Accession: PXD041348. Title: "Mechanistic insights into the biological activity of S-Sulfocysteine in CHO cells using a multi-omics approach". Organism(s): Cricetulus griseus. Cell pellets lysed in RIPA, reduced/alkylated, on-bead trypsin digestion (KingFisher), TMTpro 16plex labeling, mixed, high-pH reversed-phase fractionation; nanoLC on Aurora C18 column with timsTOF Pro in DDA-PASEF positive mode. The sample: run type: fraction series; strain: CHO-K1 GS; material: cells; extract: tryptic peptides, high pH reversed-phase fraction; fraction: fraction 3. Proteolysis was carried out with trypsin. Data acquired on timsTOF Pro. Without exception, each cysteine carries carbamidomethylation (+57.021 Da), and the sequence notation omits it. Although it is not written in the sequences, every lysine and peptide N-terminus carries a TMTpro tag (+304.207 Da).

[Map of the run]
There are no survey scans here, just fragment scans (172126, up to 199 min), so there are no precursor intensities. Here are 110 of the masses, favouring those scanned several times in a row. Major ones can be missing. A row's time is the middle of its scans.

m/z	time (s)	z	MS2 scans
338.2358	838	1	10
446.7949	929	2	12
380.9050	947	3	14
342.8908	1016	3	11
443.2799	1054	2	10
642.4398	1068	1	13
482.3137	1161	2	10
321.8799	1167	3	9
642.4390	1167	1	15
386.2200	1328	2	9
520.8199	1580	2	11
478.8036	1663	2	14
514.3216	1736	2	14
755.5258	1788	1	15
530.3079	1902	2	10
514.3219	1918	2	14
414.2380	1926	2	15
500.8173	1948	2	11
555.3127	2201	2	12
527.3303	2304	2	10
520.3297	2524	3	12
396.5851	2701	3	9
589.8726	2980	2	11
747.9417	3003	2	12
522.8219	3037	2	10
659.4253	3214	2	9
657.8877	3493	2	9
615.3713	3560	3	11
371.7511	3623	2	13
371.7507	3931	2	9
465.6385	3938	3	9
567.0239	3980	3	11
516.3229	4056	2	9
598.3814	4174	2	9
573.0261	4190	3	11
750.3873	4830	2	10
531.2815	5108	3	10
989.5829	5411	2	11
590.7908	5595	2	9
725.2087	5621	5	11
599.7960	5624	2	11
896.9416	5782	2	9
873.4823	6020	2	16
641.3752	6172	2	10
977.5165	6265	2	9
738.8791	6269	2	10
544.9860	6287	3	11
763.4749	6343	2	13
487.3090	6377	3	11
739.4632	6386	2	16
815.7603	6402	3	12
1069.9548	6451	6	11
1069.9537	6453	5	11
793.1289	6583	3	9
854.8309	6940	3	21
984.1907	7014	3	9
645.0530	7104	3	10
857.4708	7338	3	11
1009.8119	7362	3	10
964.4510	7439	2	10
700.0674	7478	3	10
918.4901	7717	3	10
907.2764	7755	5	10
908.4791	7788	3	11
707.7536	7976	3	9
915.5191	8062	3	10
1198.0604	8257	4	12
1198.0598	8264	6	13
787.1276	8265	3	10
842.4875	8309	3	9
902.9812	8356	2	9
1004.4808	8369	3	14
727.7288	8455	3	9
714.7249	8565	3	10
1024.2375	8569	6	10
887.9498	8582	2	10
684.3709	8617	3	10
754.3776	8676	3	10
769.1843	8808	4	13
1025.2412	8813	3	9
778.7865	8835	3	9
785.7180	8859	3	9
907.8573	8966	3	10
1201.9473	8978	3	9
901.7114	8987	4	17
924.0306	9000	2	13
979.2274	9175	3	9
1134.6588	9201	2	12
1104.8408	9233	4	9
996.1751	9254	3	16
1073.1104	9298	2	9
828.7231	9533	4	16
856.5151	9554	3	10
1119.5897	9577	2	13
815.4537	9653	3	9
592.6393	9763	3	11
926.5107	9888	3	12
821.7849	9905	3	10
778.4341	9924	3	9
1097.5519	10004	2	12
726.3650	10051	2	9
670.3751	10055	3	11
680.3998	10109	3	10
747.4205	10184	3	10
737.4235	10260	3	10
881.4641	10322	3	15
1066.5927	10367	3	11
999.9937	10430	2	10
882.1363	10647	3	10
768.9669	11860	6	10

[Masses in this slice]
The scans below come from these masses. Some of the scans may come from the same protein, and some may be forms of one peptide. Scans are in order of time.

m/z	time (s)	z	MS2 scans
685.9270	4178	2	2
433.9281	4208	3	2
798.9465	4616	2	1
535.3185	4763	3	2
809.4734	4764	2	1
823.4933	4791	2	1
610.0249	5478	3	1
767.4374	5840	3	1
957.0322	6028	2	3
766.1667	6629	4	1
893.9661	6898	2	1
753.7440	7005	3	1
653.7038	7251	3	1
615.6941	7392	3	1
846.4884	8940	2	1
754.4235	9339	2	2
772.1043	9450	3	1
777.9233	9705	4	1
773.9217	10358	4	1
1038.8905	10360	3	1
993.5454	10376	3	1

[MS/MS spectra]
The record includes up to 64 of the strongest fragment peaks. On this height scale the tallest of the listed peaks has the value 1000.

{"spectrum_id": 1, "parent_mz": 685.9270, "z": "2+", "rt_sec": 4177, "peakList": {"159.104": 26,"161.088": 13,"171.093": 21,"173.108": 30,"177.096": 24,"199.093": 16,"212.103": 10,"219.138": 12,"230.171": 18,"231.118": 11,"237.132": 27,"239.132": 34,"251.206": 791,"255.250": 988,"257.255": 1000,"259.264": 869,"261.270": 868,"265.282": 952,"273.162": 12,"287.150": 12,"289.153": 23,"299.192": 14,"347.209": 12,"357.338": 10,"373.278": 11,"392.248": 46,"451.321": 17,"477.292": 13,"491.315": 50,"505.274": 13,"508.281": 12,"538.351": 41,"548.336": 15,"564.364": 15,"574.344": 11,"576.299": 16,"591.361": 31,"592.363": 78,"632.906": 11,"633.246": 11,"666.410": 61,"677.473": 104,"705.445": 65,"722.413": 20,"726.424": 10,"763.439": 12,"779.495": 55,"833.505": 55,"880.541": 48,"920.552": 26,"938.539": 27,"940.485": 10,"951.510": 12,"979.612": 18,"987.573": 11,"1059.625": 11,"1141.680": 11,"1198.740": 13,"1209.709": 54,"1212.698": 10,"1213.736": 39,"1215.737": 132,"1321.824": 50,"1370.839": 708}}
Annotation:
451.321  y1 +K
538.351  y2 +S
666.410  y3 +Q
779.495  y4 +I
880.541  y5 +T
979.612  y6 +V
392.248  b1 +S
491.315  b2 +V
592.363  b3 +T
705.445  b4 +I
833.505  b5 +Q
564.364  a3
Proposed peptide: SVTIQSK - 90%
Protein: Small ribosomal subunit protein uS9m (Mrps9, G3H5N7)

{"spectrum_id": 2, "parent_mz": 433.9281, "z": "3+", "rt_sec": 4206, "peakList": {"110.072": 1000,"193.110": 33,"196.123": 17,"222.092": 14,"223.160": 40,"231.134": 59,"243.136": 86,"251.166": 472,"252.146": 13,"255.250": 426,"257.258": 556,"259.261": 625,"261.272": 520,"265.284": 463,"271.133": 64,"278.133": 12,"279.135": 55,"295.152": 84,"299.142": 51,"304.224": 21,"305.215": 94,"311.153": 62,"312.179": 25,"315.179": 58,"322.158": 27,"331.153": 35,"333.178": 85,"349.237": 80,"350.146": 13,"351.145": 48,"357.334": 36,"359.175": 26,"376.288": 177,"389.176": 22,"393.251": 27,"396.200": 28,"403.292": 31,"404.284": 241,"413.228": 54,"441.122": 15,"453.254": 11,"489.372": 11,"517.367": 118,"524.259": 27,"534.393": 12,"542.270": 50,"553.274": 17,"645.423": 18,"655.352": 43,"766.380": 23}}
Annotation:
312.179  y2 +HR
413.228  y3 +T
542.270  y4 +E
655.352  y5 +L
404.284  b1 +V
517.367  b2 +L
645.423  b3 +Q
295.152  y2-NH3
396.200  y3-NH3
524.259  y4-H2O
766.380  y6-NH3
376.288  a1
489.372  a2
110.072  imm H
305.215  whole tag
Proposed peptide: VLQLETHR - 99%
Protein: Small ribosomal subunit protein uS9m (Mrps9, G3H5N7)

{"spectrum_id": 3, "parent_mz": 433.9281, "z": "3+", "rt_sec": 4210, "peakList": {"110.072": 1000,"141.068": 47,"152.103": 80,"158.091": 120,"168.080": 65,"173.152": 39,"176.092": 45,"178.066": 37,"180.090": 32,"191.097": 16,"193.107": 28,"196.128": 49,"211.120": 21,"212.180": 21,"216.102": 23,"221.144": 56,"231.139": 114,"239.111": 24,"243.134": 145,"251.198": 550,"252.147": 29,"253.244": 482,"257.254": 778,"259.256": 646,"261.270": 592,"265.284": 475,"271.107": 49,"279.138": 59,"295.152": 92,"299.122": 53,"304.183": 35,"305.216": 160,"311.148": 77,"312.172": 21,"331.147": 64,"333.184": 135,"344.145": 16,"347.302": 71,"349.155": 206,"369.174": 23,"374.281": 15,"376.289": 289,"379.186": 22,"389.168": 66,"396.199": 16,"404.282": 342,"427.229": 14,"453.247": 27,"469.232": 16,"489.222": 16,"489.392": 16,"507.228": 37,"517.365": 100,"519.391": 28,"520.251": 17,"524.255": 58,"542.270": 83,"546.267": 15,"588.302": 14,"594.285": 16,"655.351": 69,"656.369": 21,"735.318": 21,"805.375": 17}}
The same precursor as scan 2 and at about the same time. Recurring here: scan 2's b1, b2, y4 and y5.
Annotation:
542.270  y4
655.351  y5 +L
404.282  b1 +V
517.365  b2 +L
158.091  y1-NH3
295.152  y2-NH3
396.199  y3-NH3
524.255  y4-H2O
376.289  a1
110.072  imm H
305.216  whole tag
Proposed peptide: VLQLETHR - 99%
Protein: Small ribosomal subunit protein uS9m (Mrps9, G3H5N7)

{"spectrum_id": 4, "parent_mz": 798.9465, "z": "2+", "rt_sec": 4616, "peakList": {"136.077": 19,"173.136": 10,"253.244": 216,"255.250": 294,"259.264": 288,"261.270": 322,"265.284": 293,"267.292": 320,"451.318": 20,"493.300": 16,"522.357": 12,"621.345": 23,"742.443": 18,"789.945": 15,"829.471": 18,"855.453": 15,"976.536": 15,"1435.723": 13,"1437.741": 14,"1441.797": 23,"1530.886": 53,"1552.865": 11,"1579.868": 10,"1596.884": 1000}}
Annotation:
451.318  y1 +K
522.357  y2 +A
742.443  y4 +GY
829.471  y5 +S
976.536  y6 +F
493.300  b2 +ST
621.345  b3 +Q
855.453  b5 +FS
789.945  p-H2O²⁺
1596.884  p
136.077  imm Y
Proposed peptide: STQFSGYAK - 90%
Protein: Heme-binding protein 1 (Hebp1, G3HB42)

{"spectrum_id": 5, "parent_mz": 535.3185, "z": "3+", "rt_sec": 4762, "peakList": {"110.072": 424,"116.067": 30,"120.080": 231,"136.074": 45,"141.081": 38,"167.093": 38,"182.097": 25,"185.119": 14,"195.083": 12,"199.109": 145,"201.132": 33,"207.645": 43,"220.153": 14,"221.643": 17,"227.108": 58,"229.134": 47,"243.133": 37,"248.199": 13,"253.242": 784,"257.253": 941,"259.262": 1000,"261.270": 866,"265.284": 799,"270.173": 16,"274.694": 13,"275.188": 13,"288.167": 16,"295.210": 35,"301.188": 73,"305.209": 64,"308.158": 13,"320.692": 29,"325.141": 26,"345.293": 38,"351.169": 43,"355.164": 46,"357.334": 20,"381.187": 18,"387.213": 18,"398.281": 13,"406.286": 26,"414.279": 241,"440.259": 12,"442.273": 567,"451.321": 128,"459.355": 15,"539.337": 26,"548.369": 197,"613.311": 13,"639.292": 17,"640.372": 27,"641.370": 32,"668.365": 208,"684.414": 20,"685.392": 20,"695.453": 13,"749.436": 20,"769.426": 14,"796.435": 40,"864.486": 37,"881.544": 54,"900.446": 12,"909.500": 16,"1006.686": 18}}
Annotation:
451.321  y1 +K
548.369  y2 +P
274.694  y2²⁺
695.453  y3 +F
442.273  b1 +H
221.643  b1²⁺
668.365  b3 +PE
796.435  b4 +Q
909.500  b5 +I
414.279  a1
640.372  a3
355.164  int. PEQ
110.072  imm H
120.080  imm F
Proposed peptide: HPEQIFPK - 98%
Protein: Small ribosomal subunit protein uS9m (Mrps9, G3H5N7)

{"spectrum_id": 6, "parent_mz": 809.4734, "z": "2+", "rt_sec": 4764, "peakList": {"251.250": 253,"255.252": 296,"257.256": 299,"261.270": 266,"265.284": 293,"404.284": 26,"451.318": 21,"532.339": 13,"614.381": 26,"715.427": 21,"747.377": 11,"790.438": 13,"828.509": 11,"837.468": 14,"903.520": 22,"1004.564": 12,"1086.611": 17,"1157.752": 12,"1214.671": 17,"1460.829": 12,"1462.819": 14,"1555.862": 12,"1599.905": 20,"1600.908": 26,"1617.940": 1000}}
Annotation:
451.318  y1 +K
614.381  y2 +Y
715.427  y3 +T
828.509  y4 +L
1086.611  y7 +GSN
1214.671  y8 +Q
404.284  b1 +V
532.339  b2 +Q
790.438  b5 +GSN
903.520  b6 +L
1004.564  b7 +T
1617.940  p
Proposed peptide: VQGSNLTYK - 90%
Protein: Mth938 domain-containing protein (I79_018681, G3I5D6)

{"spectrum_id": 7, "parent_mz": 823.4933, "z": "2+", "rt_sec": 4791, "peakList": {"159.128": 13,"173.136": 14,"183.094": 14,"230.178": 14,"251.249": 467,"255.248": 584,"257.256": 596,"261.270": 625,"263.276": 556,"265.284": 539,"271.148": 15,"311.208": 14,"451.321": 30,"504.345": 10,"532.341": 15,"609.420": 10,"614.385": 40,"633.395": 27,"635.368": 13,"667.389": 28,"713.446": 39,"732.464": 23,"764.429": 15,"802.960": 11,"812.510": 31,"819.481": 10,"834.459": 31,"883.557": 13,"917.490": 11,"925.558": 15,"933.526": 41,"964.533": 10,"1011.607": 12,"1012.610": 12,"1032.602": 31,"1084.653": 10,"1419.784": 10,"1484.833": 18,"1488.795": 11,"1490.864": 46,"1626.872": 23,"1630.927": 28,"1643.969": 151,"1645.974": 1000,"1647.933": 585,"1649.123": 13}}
Annotation:
451.321  y1 +K
614.385  y2 +Y
713.446  y3 +V
812.510  y4 +V
883.557  y5 +A
1011.607  y6 +Q
635.368  b4
834.459  b6 +QA
933.526  b7 +V
1032.602  b8 +V
1645.974  p
1012.610  y6 13C
Proposed peptide: SATAQAVVYK - 90%
Protein: Small ribosomal subunit protein uS9m (Mrps9, G3H5N7)

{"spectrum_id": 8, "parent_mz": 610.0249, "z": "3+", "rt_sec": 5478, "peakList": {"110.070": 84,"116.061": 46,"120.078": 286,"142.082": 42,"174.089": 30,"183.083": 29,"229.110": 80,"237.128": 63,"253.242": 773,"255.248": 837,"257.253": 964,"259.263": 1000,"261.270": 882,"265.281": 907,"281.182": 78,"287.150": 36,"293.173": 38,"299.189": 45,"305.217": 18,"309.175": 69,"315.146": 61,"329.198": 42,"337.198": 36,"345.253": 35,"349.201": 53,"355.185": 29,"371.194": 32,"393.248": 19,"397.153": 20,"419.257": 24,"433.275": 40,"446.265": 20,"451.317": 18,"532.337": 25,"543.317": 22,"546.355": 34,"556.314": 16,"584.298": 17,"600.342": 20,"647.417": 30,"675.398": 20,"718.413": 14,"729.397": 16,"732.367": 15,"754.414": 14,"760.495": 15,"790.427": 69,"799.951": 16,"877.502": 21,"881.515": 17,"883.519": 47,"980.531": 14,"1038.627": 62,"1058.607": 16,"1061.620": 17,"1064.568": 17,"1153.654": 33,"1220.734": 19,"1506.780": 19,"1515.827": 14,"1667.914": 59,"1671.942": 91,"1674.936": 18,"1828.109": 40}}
Annotation:
1038.627  y6
1153.654  y7 +D
433.275  b1 +Q
546.355  b2 +I
675.398  b3 +E
790.427  b4 +D
760.495  y4-NH3
647.417  a3
120.078  imm F
Proposed peptide: QIEDFNIGKR - 90%
Protein: Small ribosomal subunit protein uS9m (Mrps9, G3H5N7)

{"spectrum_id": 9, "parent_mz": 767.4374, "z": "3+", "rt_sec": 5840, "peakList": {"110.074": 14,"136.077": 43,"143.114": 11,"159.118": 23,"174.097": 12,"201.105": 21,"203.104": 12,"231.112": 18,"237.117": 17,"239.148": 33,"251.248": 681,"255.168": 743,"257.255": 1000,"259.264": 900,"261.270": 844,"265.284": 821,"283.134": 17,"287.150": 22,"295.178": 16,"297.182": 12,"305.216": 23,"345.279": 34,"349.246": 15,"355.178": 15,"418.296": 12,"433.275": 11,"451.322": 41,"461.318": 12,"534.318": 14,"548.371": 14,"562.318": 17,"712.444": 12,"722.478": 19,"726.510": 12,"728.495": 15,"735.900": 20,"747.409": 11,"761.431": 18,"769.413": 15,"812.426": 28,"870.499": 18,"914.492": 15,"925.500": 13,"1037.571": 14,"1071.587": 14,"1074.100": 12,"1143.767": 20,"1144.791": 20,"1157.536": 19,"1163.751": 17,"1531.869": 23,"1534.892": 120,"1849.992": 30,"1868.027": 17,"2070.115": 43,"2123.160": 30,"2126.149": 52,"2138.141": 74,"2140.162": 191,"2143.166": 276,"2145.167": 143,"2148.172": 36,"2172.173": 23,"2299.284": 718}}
Annotation:
451.322  y1 +K
1868.027  y10
433.275  b1 +Q
562.318  b2 +E
1157.536  b7
1849.992  b10 +FIK
925.500  b10²⁺
534.318  a2
761.431  p-H2O³⁺
136.077  imm Y
305.216  whole tag
Proposed peptide: QESYTEDFIKK - 90%
Protein: Small ribosomal subunit protein uS9m (Mrps9, G3H5N7)

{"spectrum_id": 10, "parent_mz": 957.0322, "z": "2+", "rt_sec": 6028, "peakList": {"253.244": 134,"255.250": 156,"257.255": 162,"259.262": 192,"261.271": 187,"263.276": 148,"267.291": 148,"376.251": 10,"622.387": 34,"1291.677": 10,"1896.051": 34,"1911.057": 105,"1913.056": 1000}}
Annotation:
1291.677  y9
376.251  b1 +A
622.387  b3 +VF
1913.056  p
Proposed peptide: AVFPNEDGSLQK - 60%
Protein: Heme-binding protein 1 (Hebp1, G3HB42), if the peptide is right

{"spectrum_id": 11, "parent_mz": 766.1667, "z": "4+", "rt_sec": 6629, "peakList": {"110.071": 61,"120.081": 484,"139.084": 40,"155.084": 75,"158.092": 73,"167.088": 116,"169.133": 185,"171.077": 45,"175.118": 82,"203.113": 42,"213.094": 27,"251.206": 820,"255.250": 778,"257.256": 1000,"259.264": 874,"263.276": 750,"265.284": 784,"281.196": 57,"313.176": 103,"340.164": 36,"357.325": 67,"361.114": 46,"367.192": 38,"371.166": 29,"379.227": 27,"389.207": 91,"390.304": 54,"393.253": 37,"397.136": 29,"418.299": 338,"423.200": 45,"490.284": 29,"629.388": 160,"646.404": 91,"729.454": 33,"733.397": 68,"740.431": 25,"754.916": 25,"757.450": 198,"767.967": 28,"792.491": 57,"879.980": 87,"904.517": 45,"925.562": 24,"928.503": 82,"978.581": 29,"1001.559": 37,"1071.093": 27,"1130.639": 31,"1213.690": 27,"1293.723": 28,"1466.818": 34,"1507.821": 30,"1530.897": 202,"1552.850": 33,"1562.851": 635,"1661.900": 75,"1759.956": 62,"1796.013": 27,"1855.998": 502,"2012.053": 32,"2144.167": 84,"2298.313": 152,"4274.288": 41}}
Annotation:
175.118  y1 +R
978.581  y5
1293.723  y8 +ESV
733.397  y10²⁺ +GD
1562.851  y11 +P
1661.900  y12 +V
879.980  y13²⁺ +P
1855.998  y14 +P
928.503  y14²⁺
418.299  b1 +I
629.388  b3 +PN
757.450  b4 +Q
904.517  b5 +F
158.092  y1-NH3
2012.053  y16-H2O
740.431  b4-NH3
390.304  a1
729.454  a4
120.081  imm F
Proposed peptide: IPNQFQSSPPVPGDESVKIEER - 99%
Protein: Heme-binding protein 1 (Hebp1, G3HB42)

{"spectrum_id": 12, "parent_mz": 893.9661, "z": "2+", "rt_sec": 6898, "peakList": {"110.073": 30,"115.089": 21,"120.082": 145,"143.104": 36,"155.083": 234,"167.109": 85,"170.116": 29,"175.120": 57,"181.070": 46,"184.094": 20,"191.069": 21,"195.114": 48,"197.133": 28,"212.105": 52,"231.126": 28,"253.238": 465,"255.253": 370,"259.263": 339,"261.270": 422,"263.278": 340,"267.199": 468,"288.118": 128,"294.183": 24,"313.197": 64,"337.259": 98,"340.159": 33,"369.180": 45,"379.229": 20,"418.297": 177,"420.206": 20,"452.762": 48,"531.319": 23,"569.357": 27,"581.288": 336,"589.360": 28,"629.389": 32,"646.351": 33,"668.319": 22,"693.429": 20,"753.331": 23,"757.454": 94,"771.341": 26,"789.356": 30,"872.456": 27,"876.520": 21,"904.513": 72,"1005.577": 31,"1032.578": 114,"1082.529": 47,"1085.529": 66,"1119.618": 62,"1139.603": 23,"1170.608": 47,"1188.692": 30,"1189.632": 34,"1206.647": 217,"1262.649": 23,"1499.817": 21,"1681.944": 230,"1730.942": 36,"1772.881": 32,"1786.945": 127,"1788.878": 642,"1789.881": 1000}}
Relative to scan 11, the neutral mass is about 1274.72 Da lighter. Recurring here: scan 11's b1, b3, b4 and b5. Moved by the same mass: scan 11's y14 to 581.288 (y6 here).
Annotation:
191.069  y2 +GD
288.118  y3 +P
581.288  y6 +PPV
668.319  y7 +S
418.297  b1 +I
629.389  b3 +PN
757.454  b4 +Q
904.513  b5 +F
1032.578  b6 +Q
1119.618  b7 +S
1206.647  b8 +S
1499.817  b11 +PPV
369.180  y4-H2O
1189.632  b8-NH3
876.520  a5
294.183  int. PPV
340.159  int. PNQ
120.082  imm F
Proposed peptide: IPNQFQSSPPVPGD - 99%
Protein: Heme-binding protein 1 (Hebp1, G3HB42)

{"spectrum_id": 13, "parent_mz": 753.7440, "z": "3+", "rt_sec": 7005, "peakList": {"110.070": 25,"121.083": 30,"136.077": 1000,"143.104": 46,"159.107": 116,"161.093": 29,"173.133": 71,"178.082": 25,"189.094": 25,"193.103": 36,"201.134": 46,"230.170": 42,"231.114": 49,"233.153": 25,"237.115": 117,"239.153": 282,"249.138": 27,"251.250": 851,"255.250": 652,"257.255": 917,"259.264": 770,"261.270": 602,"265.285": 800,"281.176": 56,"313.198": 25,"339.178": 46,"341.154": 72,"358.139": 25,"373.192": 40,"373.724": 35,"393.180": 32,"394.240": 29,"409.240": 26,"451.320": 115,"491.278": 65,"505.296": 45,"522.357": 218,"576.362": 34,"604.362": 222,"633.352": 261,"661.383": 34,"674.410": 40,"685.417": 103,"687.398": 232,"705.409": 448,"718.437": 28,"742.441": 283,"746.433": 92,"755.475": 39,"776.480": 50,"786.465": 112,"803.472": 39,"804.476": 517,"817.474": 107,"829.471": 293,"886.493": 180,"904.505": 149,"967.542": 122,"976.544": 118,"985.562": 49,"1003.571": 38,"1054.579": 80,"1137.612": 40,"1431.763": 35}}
Compared with scan 4, this peptide measures about 662.33 Da heavier. Shared peaks include that scan's y1, y2, y4, y5 and y6.
Annotation:
451.320  y1 +K
522.357  y2 +A
685.417  y3 +Y
742.441  y4 +G
829.471  y5 +S
976.544  y6 +F
491.278  b2 +EG
604.362  b3 +I
705.409  b4 +T
804.476  b5 +V
967.542  b6 +Y
1054.579  b7 +S
687.398  b4-H2O
786.465  b5-H2O
1137.612  b8-H2O
576.362  a3
776.480  a5
136.077  imm Y
Proposed peptide: EGITVYSTQFSGYAK - 99%
Protein: Heme-binding protein 1 (Hebp1, G3HB42)

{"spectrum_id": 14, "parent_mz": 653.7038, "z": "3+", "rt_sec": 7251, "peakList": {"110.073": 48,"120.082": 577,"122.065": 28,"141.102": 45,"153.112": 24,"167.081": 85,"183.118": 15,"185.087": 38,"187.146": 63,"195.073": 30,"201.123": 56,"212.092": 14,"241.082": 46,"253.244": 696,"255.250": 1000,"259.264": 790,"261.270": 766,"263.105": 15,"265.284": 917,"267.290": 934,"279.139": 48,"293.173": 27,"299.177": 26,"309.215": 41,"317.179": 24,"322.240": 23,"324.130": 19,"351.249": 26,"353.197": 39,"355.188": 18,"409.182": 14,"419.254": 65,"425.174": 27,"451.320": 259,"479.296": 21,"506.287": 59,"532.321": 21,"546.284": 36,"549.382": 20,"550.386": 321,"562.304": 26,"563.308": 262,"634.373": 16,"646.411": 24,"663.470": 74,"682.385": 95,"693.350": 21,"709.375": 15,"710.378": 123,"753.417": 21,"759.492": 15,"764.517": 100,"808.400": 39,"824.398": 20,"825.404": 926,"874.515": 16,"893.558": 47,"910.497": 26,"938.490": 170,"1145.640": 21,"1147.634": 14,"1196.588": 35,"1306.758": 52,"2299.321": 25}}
Annotation:
451.320  y1 +K
550.386  y2 +V
663.470  y3 +L
764.517  y4 +T
893.558  y5 +E
419.254  b1 +N
506.287  b2 +S
563.308  b3 +G
710.378  b4 +F
825.404  b5 +D
938.490  b6 +L
546.284  b3-NH3
693.350  b4-NH3
682.385  a4
910.497  a6
120.082  imm F
Proposed peptide: NSGFDLQETLVK - 99%
Protein: T-complex protein 1 subunit zeta (Cct6a, G3I2M1)

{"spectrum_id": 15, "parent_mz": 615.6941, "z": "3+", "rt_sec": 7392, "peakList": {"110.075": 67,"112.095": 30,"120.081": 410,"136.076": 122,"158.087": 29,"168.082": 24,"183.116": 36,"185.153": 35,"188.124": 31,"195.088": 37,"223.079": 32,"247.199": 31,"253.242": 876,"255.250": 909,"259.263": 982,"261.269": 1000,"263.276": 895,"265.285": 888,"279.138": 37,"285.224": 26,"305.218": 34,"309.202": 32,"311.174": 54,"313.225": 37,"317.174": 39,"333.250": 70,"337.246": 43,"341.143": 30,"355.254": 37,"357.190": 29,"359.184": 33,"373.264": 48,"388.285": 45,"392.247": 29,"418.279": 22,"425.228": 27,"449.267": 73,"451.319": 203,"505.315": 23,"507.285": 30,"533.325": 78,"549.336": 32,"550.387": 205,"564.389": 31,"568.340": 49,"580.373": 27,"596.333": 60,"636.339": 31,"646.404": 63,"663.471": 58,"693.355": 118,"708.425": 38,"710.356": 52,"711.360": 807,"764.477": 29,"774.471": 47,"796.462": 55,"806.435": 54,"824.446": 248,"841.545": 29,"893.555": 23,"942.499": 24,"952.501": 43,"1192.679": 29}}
Compared with scan 14, this peptide measures about 114.03 Da lighter. The peaks in common include scan 14's y1, y2, y3 and y5. Moved by the same mass: that scan's b3 to 449.267 (b2 here), b5 to 711.360 (b4 here), b6 to 824.446 (b5 here).
Annotation:
451.319  y1 +K
550.387  y2 +V
663.471  y3 +L
893.555  y5 +ET
392.247  b1 +S
449.267  b2 +G
596.333  b3 +F
711.360  b4 +D
824.446  b5 +L
952.501  b6 +Q
693.355  b4-H2O
806.435  b5-H2O
568.340  a3
120.081  imm F
Proposed peptide: SGFDLQETLVK - 99%
Protein: T-complex protein 1 subunit zeta (Cct6a, G3I2M1)

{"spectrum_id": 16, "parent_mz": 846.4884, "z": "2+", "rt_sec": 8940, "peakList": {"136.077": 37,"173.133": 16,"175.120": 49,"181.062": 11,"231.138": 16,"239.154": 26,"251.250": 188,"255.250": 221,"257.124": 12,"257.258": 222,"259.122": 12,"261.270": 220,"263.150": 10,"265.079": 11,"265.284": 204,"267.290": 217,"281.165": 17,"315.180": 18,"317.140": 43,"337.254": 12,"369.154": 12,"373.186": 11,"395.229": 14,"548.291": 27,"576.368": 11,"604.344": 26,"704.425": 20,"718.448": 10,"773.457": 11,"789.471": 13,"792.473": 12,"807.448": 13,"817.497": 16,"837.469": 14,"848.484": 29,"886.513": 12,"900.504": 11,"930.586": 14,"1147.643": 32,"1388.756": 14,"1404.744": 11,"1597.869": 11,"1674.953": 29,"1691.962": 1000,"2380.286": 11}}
Annotation:
175.120  y1 +R
548.291  y4 +EIM
704.425  b4
817.497  b5 +L
930.586  b6 +L
373.186  y6-NH3²⁺
837.469  p-H2O²⁺
1691.962  p
Proposed peptide: ATNILLVDEIMR - 75%
Protein: T-complex protein 1 subunit zeta (Cct6a, G3I2M1), if the peptide is right

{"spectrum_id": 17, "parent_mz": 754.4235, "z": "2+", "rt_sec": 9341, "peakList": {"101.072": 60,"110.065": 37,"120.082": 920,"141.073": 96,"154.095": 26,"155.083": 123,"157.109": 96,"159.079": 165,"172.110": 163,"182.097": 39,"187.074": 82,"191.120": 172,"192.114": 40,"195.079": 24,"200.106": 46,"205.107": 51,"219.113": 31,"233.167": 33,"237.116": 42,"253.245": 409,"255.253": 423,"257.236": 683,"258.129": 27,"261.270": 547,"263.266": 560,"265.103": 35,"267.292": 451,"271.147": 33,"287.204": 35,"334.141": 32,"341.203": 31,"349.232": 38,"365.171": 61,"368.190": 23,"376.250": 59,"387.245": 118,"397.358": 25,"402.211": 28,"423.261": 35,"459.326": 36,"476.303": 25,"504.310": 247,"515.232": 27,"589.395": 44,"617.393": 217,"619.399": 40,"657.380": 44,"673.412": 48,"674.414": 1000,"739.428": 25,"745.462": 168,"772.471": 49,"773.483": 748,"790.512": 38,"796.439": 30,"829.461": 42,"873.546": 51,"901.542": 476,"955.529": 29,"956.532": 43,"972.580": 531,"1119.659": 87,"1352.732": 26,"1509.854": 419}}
Annotation:
376.250  b1 +A
504.310  b2 +Q
617.393  b3 +L
674.414  b4 +G
773.483  b5 +V
901.542  b6 +Q
972.580  b7 +A
589.395  a3
873.546  a6
219.113  int. AF
334.141  int. FAD
101.072  imm Q
120.082  imm F
Proposed peptide: AQLGVQAFADAL - 99%
Protein: T-complex protein 1 subunit zeta (Cct6a, G3I2M1)

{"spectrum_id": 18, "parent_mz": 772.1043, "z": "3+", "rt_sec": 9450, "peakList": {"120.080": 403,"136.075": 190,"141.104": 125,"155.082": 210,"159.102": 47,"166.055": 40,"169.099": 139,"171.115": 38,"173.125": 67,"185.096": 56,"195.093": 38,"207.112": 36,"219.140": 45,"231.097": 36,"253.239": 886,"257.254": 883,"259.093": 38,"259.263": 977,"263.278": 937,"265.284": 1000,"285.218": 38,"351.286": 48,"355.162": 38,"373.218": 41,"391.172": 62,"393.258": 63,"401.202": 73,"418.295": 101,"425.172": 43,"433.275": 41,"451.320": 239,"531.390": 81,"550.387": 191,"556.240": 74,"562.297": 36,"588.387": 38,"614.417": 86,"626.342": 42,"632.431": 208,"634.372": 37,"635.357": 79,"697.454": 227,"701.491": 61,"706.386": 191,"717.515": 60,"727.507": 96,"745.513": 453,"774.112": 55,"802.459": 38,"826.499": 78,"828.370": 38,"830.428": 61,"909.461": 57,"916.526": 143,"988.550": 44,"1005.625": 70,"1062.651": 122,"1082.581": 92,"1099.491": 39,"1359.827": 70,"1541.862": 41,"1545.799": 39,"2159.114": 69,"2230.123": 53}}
Annotation:
451.320  y1 +K
550.387  y2 +V
697.454  y3 +F
826.499  y4 +E
418.295  b1 +L
632.431  b3 +LT
745.513  b4 +L
1005.625  b6 +PY
1062.651  b7 +G
614.417  b3-H2O
727.507  b4-H2O
717.515  a4
355.162  int. GPAE
120.080  imm F
136.075  imm Y
Proposed peptide: LLTLPYGPAEEEFVK - 90%
Protein: Small ribosomal subunit protein uS9m (Mrps9, G3H5N7)

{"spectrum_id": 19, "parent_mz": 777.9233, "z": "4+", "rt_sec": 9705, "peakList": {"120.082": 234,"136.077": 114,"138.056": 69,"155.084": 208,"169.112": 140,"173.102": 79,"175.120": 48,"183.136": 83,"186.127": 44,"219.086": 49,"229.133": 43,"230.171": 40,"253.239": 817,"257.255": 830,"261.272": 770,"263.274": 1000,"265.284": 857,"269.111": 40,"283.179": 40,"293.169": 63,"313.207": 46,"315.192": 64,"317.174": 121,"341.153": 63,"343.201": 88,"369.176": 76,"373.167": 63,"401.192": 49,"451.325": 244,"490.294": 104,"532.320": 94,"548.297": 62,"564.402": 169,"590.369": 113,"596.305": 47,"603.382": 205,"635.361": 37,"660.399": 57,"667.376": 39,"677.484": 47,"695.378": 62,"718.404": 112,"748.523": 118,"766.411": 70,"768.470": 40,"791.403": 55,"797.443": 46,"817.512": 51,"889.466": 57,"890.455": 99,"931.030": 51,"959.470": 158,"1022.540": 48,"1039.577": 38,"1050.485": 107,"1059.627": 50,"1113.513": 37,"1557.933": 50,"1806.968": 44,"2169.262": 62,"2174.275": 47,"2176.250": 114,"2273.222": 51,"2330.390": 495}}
Annotation:
451.325  y1 +K
564.402  y2 +I
677.484  y3 +L
748.523  y4 +A
931.030  y16²⁺
490.294  b2 +NA
603.382  b3 +I
718.404  b4 +D
890.455  b6 +DG
1050.485  b7 +C
Proposed peptide: NAIDDGCVVPGAGAIEVAM[Oxidation]AEALIK - 90%
Protein: T-complex protein 1 subunit zeta (Cct6a, G3I2M1)

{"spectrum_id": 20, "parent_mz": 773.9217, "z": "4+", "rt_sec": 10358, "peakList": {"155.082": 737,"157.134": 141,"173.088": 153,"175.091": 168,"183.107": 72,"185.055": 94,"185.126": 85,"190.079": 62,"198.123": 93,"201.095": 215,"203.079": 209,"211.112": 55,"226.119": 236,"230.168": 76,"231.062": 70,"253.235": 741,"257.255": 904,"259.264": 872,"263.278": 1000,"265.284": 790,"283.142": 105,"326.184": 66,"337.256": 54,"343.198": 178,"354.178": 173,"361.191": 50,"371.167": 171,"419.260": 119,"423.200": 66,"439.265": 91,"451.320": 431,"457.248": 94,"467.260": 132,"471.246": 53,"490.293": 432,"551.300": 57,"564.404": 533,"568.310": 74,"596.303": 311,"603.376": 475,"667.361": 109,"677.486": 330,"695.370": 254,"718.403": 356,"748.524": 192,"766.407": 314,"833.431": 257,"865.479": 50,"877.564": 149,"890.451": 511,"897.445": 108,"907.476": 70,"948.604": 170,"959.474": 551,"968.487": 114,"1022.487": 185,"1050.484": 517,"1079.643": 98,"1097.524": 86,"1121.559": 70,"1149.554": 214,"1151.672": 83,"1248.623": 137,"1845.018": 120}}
Against scan 19, the neutral mass is about 16.01 Da lighter. Recurring here: that scan's b3, b4, b6, b7, y1, y2, y3 and y4.
Annotation:
451.320  y1 +K
564.404  y2 +I
677.486  y3 +L
748.524  y4 +A
877.564  y5 +E
948.604  y6 +A
1079.643  y7 +M
419.260  b1 +N
490.293  b2 +A
603.376  b3 +I
718.403  b4 +D
833.431  b5 +D
890.451  b6 +G
1050.484  b7 +C
1149.554  b8 +V
1248.623  b9 +V
1022.487  a7
1121.559  a8
226.119  int. PGA
283.142  int. PGAG
354.178  int. PGAGA
467.260  int. PGAGAI
Proposed peptide: NAIDDGCVVPGAGAIEVAMAEALIK - 99%
Protein: T-complex protein 1 subunit zeta (Cct6a, G3I2M1)

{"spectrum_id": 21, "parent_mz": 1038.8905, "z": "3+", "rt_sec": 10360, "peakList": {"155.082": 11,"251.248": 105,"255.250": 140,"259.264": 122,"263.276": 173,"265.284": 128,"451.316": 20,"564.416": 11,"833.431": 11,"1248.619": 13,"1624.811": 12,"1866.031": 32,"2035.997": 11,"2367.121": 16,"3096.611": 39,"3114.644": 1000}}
Annotation:
451.316  y1 +K
833.431  b5
1248.619  b9
2035.997  b18
2367.121  b21 +MAE
3114.644  p
Proposed peptide: NAIDDGCVVPGAGAIEVAMAEALIK plus a sodium ion in place of a proton (+21.982 Da), site not determined - 40%
Protein: T-complex protein 1 subunit zeta (Cct6a, G3I2M1), if the peptide is right

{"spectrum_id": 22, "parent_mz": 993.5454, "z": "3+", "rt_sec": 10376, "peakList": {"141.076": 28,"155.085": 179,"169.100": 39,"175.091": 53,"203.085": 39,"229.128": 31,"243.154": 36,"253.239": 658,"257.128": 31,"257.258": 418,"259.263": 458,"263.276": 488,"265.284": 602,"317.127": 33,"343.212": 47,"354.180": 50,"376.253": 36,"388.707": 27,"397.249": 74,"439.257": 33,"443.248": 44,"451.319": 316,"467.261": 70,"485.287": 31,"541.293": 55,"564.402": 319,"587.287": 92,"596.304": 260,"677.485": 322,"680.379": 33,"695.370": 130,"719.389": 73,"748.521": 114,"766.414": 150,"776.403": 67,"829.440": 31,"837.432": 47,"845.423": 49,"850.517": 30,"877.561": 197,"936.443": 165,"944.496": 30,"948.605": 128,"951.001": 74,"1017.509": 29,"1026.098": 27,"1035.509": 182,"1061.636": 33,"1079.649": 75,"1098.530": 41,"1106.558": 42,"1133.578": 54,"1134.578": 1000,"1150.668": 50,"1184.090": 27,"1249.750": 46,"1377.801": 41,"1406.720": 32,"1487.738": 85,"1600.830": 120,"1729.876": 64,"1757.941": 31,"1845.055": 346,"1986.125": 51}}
Relative to scan 20, this peptide measures about 114.04 Da lighter. Shared peaks include that scan's y1, y2, y3, y4, y5, y6 and y7. Shifted by that mass: scan 20's b2 to 376.253 (b1 here), b5 to 719.389 (b4 here), b6 to 776.403 (b5 here), b7 to 936.443 (b6 here), b8 to 1035.509 (b7 here).
Annotation:
451.319  y1 +K
564.402  y2 +I
677.485  y3 +L
748.521  y4 +A
877.561  y5 +E
948.605  y6 +A
1079.649  y7 +M
1150.668  y8 +A
1249.750  y9 +V
1845.055  y16
376.253  b1 +A
719.389  b4 +IDD
776.403  b5 +G
936.443  b6 +C
1035.509  b7 +V
1134.578  b8 +V
1487.738  b13
1600.830  b14 +I
1729.876  b15 +E
1061.636  y7-H2O
1017.509  b7-H2O
175.091  int. AM-CO
203.085  int. AM
317.127  int. GCV
467.261  int. PGAGAI
Proposed peptide: AIDDGCVVPGAGAIEVAMAEALIK - 99%
Protein: T-complex protein 1 subunit zeta (Cct6a, G3I2M1)

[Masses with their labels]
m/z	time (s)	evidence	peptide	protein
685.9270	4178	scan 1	SVTIQSK	Mrps9
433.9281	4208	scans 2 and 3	VLQLETHR	Mrps9
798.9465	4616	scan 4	STQFSGYAK	Hebp1
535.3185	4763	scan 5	HPEQIFPK	Mrps9
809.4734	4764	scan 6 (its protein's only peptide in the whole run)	VQGSNLTYK	Mth938 domain-containing protein (G3I5D6) (rests on one peptide)
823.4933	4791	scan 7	SATAQAVVYK	Mrps9
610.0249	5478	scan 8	QIEDFNIGKR	Mrps9
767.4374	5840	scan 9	QESYTEDFIKK	Mrps9
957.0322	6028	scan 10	AVFPNEDGSLQK (uncertain)	Hebp1, if the peptide is right
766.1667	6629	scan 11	IPNQFQSSPPVPGDESVKIEER	Hebp1
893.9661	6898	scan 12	IPNQFQSSPPVPGD	Hebp1
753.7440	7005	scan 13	EGITVYSTQFSGYAK	Hebp1
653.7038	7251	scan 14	NSGFDLQETLVK	Cct6a
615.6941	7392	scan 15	SGFDLQETLVK	Cct6a
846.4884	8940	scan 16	ATNILLVDEIMR (uncertain)	Cct6a, if the peptide is right
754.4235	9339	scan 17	AQLGVQAFADAL	Cct6a
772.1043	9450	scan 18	LLTLPYGPAEEEFVK	Mrps9
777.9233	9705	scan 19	NAIDDGCVVPGAGAIEVAM[Oxidation]AEALIK	Cct6a
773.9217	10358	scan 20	NAIDDGCVVPGAGAIEVAMAEALIK	Cct6a
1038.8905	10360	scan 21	NAIDDGCVVPGAGAIEVAMAEALIK, carrying a sodium ion in place of a proton (+21.982 Da) at an undetermined site (only a guess)	Cct6a, if the peptide is right
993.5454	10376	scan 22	AIDDGCVVPGAGAIEVAMAEALIK	Cct6a

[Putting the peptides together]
- Scans 1, 2, 3, 5, 7, 8, 9 and 18: 7 peptides of Small ribosomal subunit protein uS9m (Mrps9, G3H5N7). These scans cover residues 66-86, 127-134, 169-176, 222-236, 241-247 and 272-281 of its 390 residues.
- Scans 4, 11, 12 and 13: 4 peptides of Heme-binding protein 1 (Hebp1, G3HB42). These scans cover residues 104-140 of its 190 residues. Scan 10 may belong here too.
- Scans 14, 15, 17, 19, 20 and 22: 5 peptides of T-complex protein 1 subunit zeta (Cct6a, G3I2M1). These scans cover residues 400-424, 433-444 and 454-465 of its 531 residues. Scans 16 and 21 may belong here too.